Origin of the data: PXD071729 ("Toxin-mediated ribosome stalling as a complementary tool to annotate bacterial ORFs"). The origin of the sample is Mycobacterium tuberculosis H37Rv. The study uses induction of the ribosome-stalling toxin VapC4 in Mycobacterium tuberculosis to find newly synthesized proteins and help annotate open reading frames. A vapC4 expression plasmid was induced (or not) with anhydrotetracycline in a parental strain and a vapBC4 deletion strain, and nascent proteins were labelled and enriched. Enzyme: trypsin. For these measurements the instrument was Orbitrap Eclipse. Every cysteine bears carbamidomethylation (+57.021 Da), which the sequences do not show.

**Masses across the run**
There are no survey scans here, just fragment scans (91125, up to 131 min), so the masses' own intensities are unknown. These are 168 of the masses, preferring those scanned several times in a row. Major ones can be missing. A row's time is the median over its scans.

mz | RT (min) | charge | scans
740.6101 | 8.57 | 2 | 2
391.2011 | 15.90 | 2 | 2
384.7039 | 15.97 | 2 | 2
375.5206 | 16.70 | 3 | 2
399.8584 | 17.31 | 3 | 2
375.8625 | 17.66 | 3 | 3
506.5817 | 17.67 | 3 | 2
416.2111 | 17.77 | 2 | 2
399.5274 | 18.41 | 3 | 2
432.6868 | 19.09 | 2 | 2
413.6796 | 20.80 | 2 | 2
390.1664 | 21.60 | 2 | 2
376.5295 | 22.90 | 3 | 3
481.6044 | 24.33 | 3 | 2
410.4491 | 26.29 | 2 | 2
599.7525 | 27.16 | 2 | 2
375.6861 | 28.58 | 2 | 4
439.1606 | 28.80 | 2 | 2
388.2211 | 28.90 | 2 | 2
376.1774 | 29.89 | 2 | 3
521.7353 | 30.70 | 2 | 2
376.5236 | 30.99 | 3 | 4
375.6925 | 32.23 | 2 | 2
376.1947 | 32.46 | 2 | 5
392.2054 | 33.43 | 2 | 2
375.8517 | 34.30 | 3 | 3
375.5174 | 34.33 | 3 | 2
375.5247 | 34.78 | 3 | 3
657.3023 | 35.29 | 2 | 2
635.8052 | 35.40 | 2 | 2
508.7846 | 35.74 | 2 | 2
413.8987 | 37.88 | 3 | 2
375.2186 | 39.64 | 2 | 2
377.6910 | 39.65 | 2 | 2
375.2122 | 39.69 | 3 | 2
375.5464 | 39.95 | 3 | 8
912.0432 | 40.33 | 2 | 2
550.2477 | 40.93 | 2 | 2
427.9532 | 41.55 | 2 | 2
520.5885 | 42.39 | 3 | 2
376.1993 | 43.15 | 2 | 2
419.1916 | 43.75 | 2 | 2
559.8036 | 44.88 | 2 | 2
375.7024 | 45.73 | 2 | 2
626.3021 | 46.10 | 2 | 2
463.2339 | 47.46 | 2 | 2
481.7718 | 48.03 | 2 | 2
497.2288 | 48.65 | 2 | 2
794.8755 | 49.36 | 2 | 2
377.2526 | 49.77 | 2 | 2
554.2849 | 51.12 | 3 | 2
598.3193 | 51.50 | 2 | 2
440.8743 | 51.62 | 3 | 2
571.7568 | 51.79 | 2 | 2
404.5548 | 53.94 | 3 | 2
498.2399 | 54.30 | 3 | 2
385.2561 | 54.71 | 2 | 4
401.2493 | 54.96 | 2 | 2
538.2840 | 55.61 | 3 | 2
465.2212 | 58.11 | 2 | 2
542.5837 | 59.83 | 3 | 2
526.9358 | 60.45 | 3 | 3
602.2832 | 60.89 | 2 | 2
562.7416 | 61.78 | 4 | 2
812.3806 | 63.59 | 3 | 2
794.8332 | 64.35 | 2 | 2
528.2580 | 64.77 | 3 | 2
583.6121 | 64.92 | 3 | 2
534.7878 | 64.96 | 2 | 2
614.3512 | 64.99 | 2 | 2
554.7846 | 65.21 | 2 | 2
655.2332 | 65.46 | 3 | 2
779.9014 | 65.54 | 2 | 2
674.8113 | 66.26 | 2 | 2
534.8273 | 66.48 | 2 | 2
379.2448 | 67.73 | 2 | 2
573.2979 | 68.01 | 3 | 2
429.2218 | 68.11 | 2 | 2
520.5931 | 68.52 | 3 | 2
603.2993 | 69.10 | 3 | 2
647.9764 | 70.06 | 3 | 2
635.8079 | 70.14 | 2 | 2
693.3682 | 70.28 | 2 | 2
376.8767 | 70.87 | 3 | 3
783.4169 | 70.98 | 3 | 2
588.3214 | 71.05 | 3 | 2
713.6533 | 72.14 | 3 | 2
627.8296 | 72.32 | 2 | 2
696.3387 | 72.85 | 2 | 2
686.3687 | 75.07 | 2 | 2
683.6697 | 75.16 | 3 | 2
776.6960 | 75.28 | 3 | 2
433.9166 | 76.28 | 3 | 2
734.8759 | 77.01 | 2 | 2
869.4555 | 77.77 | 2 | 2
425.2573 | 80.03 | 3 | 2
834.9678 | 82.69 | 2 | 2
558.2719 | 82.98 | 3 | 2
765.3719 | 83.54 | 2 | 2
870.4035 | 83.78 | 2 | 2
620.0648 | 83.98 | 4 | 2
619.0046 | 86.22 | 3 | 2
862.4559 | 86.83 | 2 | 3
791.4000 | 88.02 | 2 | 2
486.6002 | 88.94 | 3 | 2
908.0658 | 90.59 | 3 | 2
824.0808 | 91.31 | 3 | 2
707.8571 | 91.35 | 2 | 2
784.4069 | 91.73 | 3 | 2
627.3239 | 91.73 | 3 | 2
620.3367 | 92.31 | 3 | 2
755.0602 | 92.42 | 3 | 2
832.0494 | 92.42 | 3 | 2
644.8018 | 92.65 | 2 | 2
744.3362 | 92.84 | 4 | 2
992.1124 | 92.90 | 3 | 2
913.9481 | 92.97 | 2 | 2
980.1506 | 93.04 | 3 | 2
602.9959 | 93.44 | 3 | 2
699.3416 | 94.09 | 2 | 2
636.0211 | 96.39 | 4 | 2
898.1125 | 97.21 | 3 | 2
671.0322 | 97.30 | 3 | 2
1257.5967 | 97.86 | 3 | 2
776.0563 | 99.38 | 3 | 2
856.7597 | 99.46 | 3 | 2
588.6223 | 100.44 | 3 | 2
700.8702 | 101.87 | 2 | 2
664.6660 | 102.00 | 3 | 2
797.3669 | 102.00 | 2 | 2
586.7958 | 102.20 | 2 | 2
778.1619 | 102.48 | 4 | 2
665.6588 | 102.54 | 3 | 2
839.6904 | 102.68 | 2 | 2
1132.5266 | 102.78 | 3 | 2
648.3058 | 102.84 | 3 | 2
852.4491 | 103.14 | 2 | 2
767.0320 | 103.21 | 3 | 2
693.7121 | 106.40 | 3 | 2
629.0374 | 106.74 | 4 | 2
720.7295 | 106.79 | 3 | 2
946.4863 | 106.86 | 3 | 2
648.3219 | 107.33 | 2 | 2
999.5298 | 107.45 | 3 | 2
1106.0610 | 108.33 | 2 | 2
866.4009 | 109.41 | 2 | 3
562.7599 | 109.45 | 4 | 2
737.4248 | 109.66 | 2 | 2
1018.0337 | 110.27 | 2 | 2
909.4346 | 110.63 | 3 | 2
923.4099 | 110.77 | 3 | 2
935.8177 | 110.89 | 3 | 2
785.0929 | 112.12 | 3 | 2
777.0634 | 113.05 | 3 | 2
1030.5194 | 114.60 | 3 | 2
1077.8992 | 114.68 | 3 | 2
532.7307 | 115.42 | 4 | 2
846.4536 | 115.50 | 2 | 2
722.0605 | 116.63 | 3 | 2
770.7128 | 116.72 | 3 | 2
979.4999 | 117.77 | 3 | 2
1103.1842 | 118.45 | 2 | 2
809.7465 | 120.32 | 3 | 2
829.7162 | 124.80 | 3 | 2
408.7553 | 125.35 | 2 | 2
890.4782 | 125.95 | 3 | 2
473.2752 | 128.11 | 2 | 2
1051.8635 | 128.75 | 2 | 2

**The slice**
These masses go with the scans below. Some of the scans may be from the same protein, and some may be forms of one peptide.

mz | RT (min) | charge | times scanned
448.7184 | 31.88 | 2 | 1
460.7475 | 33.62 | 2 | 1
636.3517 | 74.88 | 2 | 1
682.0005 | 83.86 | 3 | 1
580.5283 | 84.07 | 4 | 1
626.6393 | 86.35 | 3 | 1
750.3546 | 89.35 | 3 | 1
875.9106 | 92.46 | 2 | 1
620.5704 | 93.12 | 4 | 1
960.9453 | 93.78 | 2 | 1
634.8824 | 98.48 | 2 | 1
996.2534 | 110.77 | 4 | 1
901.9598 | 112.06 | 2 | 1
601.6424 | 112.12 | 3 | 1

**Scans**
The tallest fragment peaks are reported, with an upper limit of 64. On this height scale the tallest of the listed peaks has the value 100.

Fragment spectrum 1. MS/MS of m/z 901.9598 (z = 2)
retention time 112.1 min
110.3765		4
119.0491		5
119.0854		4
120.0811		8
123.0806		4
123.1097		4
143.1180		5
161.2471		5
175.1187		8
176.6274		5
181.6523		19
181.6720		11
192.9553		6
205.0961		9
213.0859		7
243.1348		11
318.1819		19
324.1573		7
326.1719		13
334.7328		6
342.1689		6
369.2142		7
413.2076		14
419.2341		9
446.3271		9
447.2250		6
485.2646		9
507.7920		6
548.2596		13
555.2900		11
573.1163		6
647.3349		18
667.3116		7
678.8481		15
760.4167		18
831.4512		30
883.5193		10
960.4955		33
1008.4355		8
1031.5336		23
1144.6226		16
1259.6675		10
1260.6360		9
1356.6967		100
Best candidate: FGIEPDLAEALVCAAAR
P(correct): 99%
Lower-ranked matches: none
Annotation:
mz,ion
120.0811,imm(F)
175.1187,y1
205.0961,b2
213.0859,int(PD)
243.1348,int(IE)
318.1819,b3
326.1719,int(PDL)
447.2250,b4
548.2596,y5
647.3349,y6
678.8481,y13++
760.4167,y7
831.4512,y8
960.4955,y9
1031.5336,y10
1144.6226,y11
1356.6967,y13

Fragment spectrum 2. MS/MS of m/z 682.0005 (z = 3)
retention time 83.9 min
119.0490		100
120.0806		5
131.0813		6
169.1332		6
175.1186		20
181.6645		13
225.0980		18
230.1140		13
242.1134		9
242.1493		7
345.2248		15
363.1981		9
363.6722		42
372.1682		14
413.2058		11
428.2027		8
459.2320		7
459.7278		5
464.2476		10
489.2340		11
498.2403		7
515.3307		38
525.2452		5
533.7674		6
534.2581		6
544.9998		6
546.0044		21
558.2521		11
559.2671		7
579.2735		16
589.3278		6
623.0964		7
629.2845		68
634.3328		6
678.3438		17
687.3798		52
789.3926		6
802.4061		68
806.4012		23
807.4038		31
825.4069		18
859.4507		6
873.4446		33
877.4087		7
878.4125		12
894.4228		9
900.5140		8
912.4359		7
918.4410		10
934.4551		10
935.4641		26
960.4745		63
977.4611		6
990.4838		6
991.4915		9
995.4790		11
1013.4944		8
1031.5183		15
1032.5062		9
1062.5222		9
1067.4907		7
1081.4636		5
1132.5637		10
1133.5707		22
Best candidate: SHFWAPVSTASADGDGIAVR
P(correct): 99%
Lower-ranked matches: none
Annotation:
mz,ion
120.0806,imm(F)
175.1186,y1
225.0980,b2
230.1140,int(ASA)
242.1493,int(GIA)
345.2248,y3
363.6722,b6++
372.1682,b3
413.2058,b7++
498.2403,b9-H2O++
515.3307,y5
533.7674,b10-H2O++
558.2521,b4
629.2845,b5
687.3798,y7
802.4061,y8
807.4038,b7-H2O
825.4069,b7
873.4446,y9
894.4228,b8-H2O
912.4359,b8
960.4745,y10
995.4790,b9-H2O
1013.4944,b9
1031.5183,y11
1132.5637,y12

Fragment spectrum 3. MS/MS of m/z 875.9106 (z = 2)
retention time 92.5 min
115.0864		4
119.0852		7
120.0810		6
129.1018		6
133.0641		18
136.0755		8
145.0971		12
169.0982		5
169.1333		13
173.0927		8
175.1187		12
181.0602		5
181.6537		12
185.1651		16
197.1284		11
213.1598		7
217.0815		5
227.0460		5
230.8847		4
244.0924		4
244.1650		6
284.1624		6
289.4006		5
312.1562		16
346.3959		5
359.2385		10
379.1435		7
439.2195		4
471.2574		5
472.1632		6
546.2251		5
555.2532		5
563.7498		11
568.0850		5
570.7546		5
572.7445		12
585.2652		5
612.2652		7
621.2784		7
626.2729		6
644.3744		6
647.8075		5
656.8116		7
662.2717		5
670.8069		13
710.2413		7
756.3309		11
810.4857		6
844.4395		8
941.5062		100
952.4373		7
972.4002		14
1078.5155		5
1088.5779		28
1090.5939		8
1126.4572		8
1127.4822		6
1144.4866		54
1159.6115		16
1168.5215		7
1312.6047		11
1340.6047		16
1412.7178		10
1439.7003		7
Best candidate: VDTDCAFPAEAVDALR with an M+1 precursor
P(correct): 90%
Lower-ranked matches: none
Annotation:
mz,ion
120.0810,imm(F)
175.1187,y1
359.2385,y3
379.1435,int(CAF)
471.2574,y9++
644.3744,y6
941.5062,y9
1088.5779,y10
1159.6115,y11

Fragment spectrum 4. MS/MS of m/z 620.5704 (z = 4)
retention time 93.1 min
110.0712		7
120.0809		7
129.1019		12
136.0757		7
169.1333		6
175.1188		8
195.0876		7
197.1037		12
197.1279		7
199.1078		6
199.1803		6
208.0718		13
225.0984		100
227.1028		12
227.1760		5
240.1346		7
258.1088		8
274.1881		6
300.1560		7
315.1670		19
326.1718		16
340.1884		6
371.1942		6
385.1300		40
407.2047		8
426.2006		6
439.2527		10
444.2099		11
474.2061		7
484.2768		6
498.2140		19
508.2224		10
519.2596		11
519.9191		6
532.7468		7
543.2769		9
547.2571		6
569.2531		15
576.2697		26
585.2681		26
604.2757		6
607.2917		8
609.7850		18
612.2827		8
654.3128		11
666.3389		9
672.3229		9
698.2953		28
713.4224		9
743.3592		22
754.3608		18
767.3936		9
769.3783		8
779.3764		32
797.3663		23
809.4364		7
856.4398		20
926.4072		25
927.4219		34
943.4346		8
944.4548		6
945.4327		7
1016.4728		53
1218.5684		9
Best candidate: AGELLPVEIPEIPEHTPNGSSHR
P(correct): 90%
Lower-ranked matches: none
Annotation:
mz,ion
110.0712,imm(H)
175.1188,y1
258.1088,b3
371.1942,b4
484.2768,b5
519.9191,y14+++
609.7850,y11++
754.3608,y7
779.3764,y14++
809.4364,b8
1218.5684,y11

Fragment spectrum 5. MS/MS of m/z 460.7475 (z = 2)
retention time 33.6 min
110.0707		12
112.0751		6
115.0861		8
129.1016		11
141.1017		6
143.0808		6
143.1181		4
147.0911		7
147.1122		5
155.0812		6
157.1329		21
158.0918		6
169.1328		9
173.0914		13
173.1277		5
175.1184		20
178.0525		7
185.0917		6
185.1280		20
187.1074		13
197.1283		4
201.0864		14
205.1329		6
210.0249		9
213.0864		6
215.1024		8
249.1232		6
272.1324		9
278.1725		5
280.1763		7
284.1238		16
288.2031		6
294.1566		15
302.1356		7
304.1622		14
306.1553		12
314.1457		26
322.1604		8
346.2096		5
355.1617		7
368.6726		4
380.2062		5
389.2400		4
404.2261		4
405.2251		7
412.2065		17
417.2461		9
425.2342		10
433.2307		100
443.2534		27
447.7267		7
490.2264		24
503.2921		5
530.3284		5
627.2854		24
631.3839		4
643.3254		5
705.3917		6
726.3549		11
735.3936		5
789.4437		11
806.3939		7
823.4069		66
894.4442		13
Best candidate: MGTTLAAQK
P(correct): 90%
Lower-ranked matches: none
Annotation:
mz,ion
129.1016,y1-H2O
147.1122,y1
346.2096,y3
417.2461,y4
530.3284,y5
631.3839,y6
789.4437,y8
Looks chimeric with: IAAETAPVHGEER (3+, m/z 460.57): y1 175.1184, b2 185.1280, y2 304.1622, y4 490.2264, y5 627.2854, y6 726.3549, y7 823.4069, y8 894.4442

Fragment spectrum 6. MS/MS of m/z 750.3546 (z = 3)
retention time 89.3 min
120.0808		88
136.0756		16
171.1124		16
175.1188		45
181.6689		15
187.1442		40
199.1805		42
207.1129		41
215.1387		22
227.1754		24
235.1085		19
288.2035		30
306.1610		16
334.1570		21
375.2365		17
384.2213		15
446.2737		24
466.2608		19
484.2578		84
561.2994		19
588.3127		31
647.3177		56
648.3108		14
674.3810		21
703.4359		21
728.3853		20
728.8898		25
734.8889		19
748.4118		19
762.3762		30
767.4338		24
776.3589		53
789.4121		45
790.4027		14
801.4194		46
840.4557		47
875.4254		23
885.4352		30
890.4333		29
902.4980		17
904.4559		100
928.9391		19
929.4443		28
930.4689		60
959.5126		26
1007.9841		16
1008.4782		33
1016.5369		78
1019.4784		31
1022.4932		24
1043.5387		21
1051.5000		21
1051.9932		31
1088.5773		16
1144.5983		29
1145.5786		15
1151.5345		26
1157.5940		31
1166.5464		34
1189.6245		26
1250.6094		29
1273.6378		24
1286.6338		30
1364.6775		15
Best candidate: FSGTSPDGHLVEFVEYPPDR
P(correct): 99%
Lower-ranked matches: none
Annotation:
mz,ion
120.0808,imm(F)
136.0756,imm(Y)
175.1188,y1
207.1129,a2
235.1085,b2
484.2578,y4
647.3177,y5
776.3589,y6
875.4254,y7
885.4352,y15++
928.9391,y16++
929.4443,y16++ isotope
1007.9841,y18++
1008.4782,y18++ isotope
1022.4932,y8
1051.5000,y19++
1051.9932,y19++ isotope
1151.5345,y9
1250.6094,y10
Looks chimeric with: LLEQGGLDLDASLR (2+, m/z 750.41): b2 227.1754, y2 288.2035, y3 375.2365, y4 446.2737, y5 561.2994, y6 674.3810, y7 789.4121, y8 902.4980, y9 959.5126, y10 1016.5369, y11 1144.5983, y12 1273.6378

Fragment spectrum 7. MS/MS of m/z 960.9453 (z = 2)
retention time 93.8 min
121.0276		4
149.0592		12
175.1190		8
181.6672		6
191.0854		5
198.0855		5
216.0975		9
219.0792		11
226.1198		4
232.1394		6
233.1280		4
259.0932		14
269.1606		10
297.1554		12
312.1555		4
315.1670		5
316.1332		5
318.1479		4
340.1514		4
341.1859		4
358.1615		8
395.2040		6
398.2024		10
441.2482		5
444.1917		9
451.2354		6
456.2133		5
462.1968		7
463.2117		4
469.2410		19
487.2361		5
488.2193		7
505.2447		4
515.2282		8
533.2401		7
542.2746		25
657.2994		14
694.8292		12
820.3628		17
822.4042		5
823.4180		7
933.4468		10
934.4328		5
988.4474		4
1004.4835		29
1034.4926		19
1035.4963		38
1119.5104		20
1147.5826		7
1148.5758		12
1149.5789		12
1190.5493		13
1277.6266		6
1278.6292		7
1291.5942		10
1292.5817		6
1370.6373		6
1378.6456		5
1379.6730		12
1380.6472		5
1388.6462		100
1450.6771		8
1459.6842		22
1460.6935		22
Best candidate: AGSVM(ox)APTADALYDFYGR
P(correct): 99%
Lower-ranked matches: none
Annotation:
mz,ion
175.1190,y1
191.0854,int(M(ox)A-CO)
198.0855,b3-H2O
216.0975,b3
219.0792,int(M(ox)A)
232.1394,y2
297.1554,b4-H2O
315.1670,b4
316.1332,int(M(ox)AP)
318.1479,int(VM(ox)A)
395.2040,y3
398.2024,b5-CH4SO
444.1917,b5-H2O
462.1968,b5
469.2410,b6-CH4SO
505.2447,a6
515.2282,b6-H2O
533.2401,b6
542.2746,y4
657.2994,y5
694.8292,y12++
820.3628,y6
933.4468,y7
988.4474,b11
1004.4835,y8
1119.5104,y9
1190.5493,y10
1291.5942,y11
1370.6373,y12-H2O
1388.6462,y12
1459.6842,y13
1460.6935,y13 isotope

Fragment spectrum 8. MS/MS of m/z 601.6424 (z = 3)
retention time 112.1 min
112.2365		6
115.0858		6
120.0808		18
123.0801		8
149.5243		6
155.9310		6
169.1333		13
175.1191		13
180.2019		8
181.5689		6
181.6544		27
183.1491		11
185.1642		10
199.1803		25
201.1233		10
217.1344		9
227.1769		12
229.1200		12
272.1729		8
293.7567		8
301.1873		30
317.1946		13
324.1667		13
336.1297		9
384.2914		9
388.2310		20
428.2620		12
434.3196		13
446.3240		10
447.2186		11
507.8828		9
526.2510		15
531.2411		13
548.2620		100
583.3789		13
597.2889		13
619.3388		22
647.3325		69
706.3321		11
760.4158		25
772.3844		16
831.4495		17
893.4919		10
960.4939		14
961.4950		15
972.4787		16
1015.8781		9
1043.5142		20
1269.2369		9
The same neutral mass as scan 1, at another charge and at about the same time. Recurring here: scan 1's b4, y1, y5, y6, y7, y8 and y9.
Best candidate: FGIEPDLAEALVCAAAR
P(correct): 99%
Lower-ranked matches: none
Annotation:
mz,ion
120.0808,imm(F)
175.1191,y1
201.1233,int(DL-CO)
229.1200,int(DL)
317.1946,y3
324.1667,y6++
388.2310,y4
447.2186,b4
526.2510,int(PDLAE)
531.2411,y5-NH3
548.2620,y5
597.2889,int(PDLAEA)
647.3325,y6
760.4158,y7
772.3844,b7
831.4495,y8
960.4939,y9
961.4950,y9 isotope
972.4787,b9
1043.5142,b10

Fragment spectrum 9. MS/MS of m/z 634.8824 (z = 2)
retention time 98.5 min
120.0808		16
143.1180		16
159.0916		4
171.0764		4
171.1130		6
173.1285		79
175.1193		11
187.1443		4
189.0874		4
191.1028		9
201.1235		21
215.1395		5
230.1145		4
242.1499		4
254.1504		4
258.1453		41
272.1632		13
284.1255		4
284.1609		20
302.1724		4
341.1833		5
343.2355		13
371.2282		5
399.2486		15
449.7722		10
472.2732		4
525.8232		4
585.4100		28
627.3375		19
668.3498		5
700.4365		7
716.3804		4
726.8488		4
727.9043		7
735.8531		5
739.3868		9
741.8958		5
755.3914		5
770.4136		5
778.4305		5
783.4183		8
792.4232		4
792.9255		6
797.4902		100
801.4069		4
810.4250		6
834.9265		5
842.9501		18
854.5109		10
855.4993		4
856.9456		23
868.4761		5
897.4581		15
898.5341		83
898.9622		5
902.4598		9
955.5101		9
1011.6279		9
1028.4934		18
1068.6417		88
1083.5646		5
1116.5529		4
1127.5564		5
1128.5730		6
Best candidate: SIGITPDALILR
P(correct): 99%
Lower-ranked matches: none
Annotation:
mz,ion
143.1180,int(IG-CO)
171.1130,int(IG)
173.1285,a2
175.1193,y1
187.1443,int(IT-CO)
201.1235,b2
215.1395,int(IT)
254.1504,int(GIT-H2O)
258.1453,b3
272.1632,int(GIT)
284.1255,int(PDA)
343.2355,a4
371.2282,b4
399.2486,y7++
449.7722,y8++
472.2732,b5
525.8232,y10-H2O++
585.4100,y5
700.4365,y6
755.3914,b8
797.4902,y7
868.4761,b9
898.5341,y8
1011.6279,y9
1068.6417,y10

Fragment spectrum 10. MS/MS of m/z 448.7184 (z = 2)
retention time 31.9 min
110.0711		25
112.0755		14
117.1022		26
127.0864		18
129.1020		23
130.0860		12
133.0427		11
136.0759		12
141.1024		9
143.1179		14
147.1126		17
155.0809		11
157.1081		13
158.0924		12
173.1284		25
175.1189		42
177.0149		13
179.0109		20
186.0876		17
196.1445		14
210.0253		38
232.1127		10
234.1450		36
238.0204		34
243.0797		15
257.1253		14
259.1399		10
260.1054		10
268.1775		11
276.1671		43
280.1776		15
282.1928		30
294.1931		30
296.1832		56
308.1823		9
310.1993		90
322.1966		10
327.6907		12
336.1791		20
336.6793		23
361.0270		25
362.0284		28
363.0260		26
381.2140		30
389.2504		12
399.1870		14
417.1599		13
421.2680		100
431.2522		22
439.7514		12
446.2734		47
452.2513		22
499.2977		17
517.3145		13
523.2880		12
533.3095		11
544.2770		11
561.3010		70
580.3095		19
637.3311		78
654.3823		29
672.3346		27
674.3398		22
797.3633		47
Best candidate: VCGGAAFSK
P(correct): 99%
Lower-ranked matches: none
Annotation:
mz,ion
129.1020,y1-H2O
130.0860,y1-NH3
133.0427,imm(C(cam))
147.1126,y1
232.1127,a2
234.1450,y2
260.1054,b2
381.2140,y3
399.1870,y8++
452.2513,y4
523.2880,y5
580.3095,y6
637.3311,y7
797.3633,y8

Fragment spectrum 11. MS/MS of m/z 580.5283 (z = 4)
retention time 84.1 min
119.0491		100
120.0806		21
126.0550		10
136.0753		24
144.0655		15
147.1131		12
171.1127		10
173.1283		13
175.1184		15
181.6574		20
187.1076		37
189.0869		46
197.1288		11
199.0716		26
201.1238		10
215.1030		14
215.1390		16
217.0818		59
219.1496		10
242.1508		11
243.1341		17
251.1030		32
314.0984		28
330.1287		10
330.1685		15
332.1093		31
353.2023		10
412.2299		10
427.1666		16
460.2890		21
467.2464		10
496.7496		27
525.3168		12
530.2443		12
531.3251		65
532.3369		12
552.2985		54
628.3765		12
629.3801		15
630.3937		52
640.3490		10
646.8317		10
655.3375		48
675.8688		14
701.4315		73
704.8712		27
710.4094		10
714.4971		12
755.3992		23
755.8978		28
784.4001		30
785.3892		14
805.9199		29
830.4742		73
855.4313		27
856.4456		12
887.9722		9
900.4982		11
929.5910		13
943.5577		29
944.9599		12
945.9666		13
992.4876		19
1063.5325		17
Best candidate: DTDVDYTTVFVAHAGSDLHGAK
P(correct): 99%
Lower-ranked matches: none
Annotation:
mz,ion
120.0806,imm(F)
136.0753,imm(Y)
147.1131,y1
189.0869,a2
199.0716,b2-H2O
201.1238,y2-NH3
217.0818,b2
243.1341,y7+++
314.0984,b3-H2O
330.1287,int(DVD)
332.1093,b3
412.2299,y4
496.7496,y10++
525.3168,y5
640.3490,y6
646.8317,y13-NH3++
655.3375,y13++
704.8712,y14++
755.3992,y15++
755.8978,y15++ isotope
784.4001,y8
805.9199,y16++
855.4313,y9
944.9599,y18++
992.4876,y10
1063.5325,y11
Looks chimeric with: SELEAVAATLR (2+, m/z 580.32): y1 175.1184, b3 330.1685, y4 460.2890, b5 530.2443, y5 531.3251, y6 630.3937, y7 701.4315, y8 830.4742, y9 943.5577

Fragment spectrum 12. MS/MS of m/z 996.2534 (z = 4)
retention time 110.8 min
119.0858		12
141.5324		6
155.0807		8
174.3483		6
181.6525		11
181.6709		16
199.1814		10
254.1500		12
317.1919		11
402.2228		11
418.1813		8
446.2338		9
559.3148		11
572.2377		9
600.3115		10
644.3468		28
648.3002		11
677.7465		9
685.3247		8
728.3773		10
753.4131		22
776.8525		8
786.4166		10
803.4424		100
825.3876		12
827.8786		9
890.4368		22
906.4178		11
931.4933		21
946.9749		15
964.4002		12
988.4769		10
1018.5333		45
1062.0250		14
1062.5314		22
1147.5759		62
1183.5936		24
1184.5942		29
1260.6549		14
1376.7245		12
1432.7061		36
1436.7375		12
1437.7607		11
Best candidate: ILAM(ox)AQPDADGNRPDVVITEIGGTVGDIESQPFLEAAR
P(correct): 90%
Lower-ranked matches: none
Annotation:
mz,ion
199.1814,a2
317.1919,y3
402.2228,y7++
446.2338,y4
559.3148,y5
644.3468,b6
685.3247,b13++
786.4166,y7-NH3
803.4424,y7
890.4368,b17++
931.4933,y8
946.9749,b18++
1018.5333,y9
1062.0250,b20++
1062.5314,b20++ isotope
1147.5759,y10
1260.6549,y11
1376.7245,y26-NH3++
1432.7061,y13

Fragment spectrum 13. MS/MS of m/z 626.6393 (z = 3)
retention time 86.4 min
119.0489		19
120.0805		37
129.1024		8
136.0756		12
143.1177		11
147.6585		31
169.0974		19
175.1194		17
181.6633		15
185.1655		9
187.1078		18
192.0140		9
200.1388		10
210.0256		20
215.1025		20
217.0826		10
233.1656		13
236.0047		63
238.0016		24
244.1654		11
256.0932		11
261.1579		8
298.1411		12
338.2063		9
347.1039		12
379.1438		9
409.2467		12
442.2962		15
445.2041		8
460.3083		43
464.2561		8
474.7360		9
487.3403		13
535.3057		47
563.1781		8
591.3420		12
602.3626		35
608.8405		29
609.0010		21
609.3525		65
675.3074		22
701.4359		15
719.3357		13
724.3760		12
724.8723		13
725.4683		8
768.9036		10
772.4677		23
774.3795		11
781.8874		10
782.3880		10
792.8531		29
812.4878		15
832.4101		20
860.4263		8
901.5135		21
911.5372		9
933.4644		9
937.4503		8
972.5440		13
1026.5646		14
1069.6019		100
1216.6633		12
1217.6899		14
Best candidate: VDTDCAFPAEAVDALRK
P(correct): 99%
Lower-ranked matches: none
Annotation:
mz,ion
120.0805,imm(F)
129.1024,y1-H2O
187.1078,a2
200.1388,y3-NH3++
215.1025,b2
298.1411,b3-H2O
347.1039,int(DCA)
379.1438,int(CAF)
487.3403,y4
535.3057,y10++
602.3626,y5
608.8405,y11++
701.4359,y6
724.3760,y13++
724.8723,y13++ isotope
772.4677,y7
781.8874,y14++
782.3880,y14++ isotope
832.4101,y15++
901.5135,y8
972.5440,y9
1069.6019,y10
1216.6633,y11

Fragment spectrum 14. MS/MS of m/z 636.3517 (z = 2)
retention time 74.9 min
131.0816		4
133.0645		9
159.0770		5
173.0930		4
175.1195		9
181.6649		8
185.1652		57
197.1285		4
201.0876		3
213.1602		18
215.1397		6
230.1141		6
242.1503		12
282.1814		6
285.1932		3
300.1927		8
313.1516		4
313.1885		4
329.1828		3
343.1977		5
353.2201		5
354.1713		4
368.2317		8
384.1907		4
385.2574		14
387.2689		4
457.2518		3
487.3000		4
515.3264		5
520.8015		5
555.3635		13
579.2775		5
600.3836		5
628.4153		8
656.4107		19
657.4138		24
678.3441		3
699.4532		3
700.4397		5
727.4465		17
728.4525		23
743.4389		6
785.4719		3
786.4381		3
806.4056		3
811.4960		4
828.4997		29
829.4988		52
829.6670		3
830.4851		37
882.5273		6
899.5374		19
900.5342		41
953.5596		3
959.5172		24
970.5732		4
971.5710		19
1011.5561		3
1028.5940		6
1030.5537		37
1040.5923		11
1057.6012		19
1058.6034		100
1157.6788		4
Best candidate: AGIAESDLQVIR
P(correct): 99%
Lower-ranked matches: none
Annotation:
mz,ion
175.1195,y1
242.1503,b3
285.1932,a4
313.1885,b4
387.2689,y3
515.3264,y4
628.4153,y5
743.4389,y6
830.4851,y7
959.5172,y8
1030.5537,y9
Looks chimeric with: LVSAATATGLPLR (2+, m/z 635.38): b2 213.1602, b3 300.1927, y3 385.2574, y5 555.3635, y6 656.4107, y7 727.4465, y8 828.4997, y9 899.5374, y10 970.5732, y11 1057.6012

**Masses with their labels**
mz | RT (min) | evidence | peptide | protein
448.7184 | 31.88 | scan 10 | VCGGAAFSK | Acyl-CoA dehydrogenase fadE16 (A0A654T4K6)
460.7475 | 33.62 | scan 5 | MGTTLAAQK | Acyl-CoA dehydrogenase fadE16 (A0A654T4K6)
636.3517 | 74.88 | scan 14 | AGIAESDLQVIR | Acyl-CoA dehydrogenase fadE16 (A0A654T4K6)
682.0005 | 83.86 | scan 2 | SHFWAPVSTASADGDGIAVR | Acyl-CoA dehydrogenase fadE16 (A0A654T4K6)
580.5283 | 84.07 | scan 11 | DTDVDYTTVFVAHAGSDLHGAK | Acyl-CoA dehydrogenase fadE16 (A0A654T4K6)
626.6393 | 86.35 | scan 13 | VDTDCAFPAEAVDALRK | Acyl-CoA dehydrogenase fadE16 (A0A654T4K6)
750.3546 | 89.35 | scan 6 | FSGTSPDGHLVEFVEYPPDR | pyrG
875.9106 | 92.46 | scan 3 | VDTDCAFPAEAVDALR with an M+1 precursor | Acyl-CoA dehydrogenase fadE16 (A0A654T4K6)
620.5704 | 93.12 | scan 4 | AGELLPVEIPEIPEHTPNGSSHR | pyrG
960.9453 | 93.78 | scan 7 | AGSVM(ox)APTADALYDFYGR | Acyl-CoA dehydrogenase fadE16 (A0A654T4K6)
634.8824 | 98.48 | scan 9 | SIGITPDALILR | pyrG
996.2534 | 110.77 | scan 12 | ILAM(ox)AQPDADGNRPDVVITEIGGTVGDIESQPFLEAAR | pyrG
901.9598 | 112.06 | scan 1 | FGIEPDLAEALVCAAAR | Conserved protein (O53287)
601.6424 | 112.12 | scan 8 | FGIEPDLAEALVCAAAR | Conserved protein (O53287)

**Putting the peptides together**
- Scans 2, 3, 5, 7, 10, 11, 13 and 14: 8 peptides of Acyl-CoA dehydrogenase fadE16 (ERS007681_00198, A0A654T4K6). These scans cover residues 21-37, 120-139, 277-285, 327-335, 348-365, 461-482 and 510-521 of its 649 residues.
- Scans 4, 6, 9 and 12: 4 peptides of CTP synthase (pyrG, P9WHK7). These scans cover residues 133-170, 212-223, 495-514 and 550-572 of its 586 residues.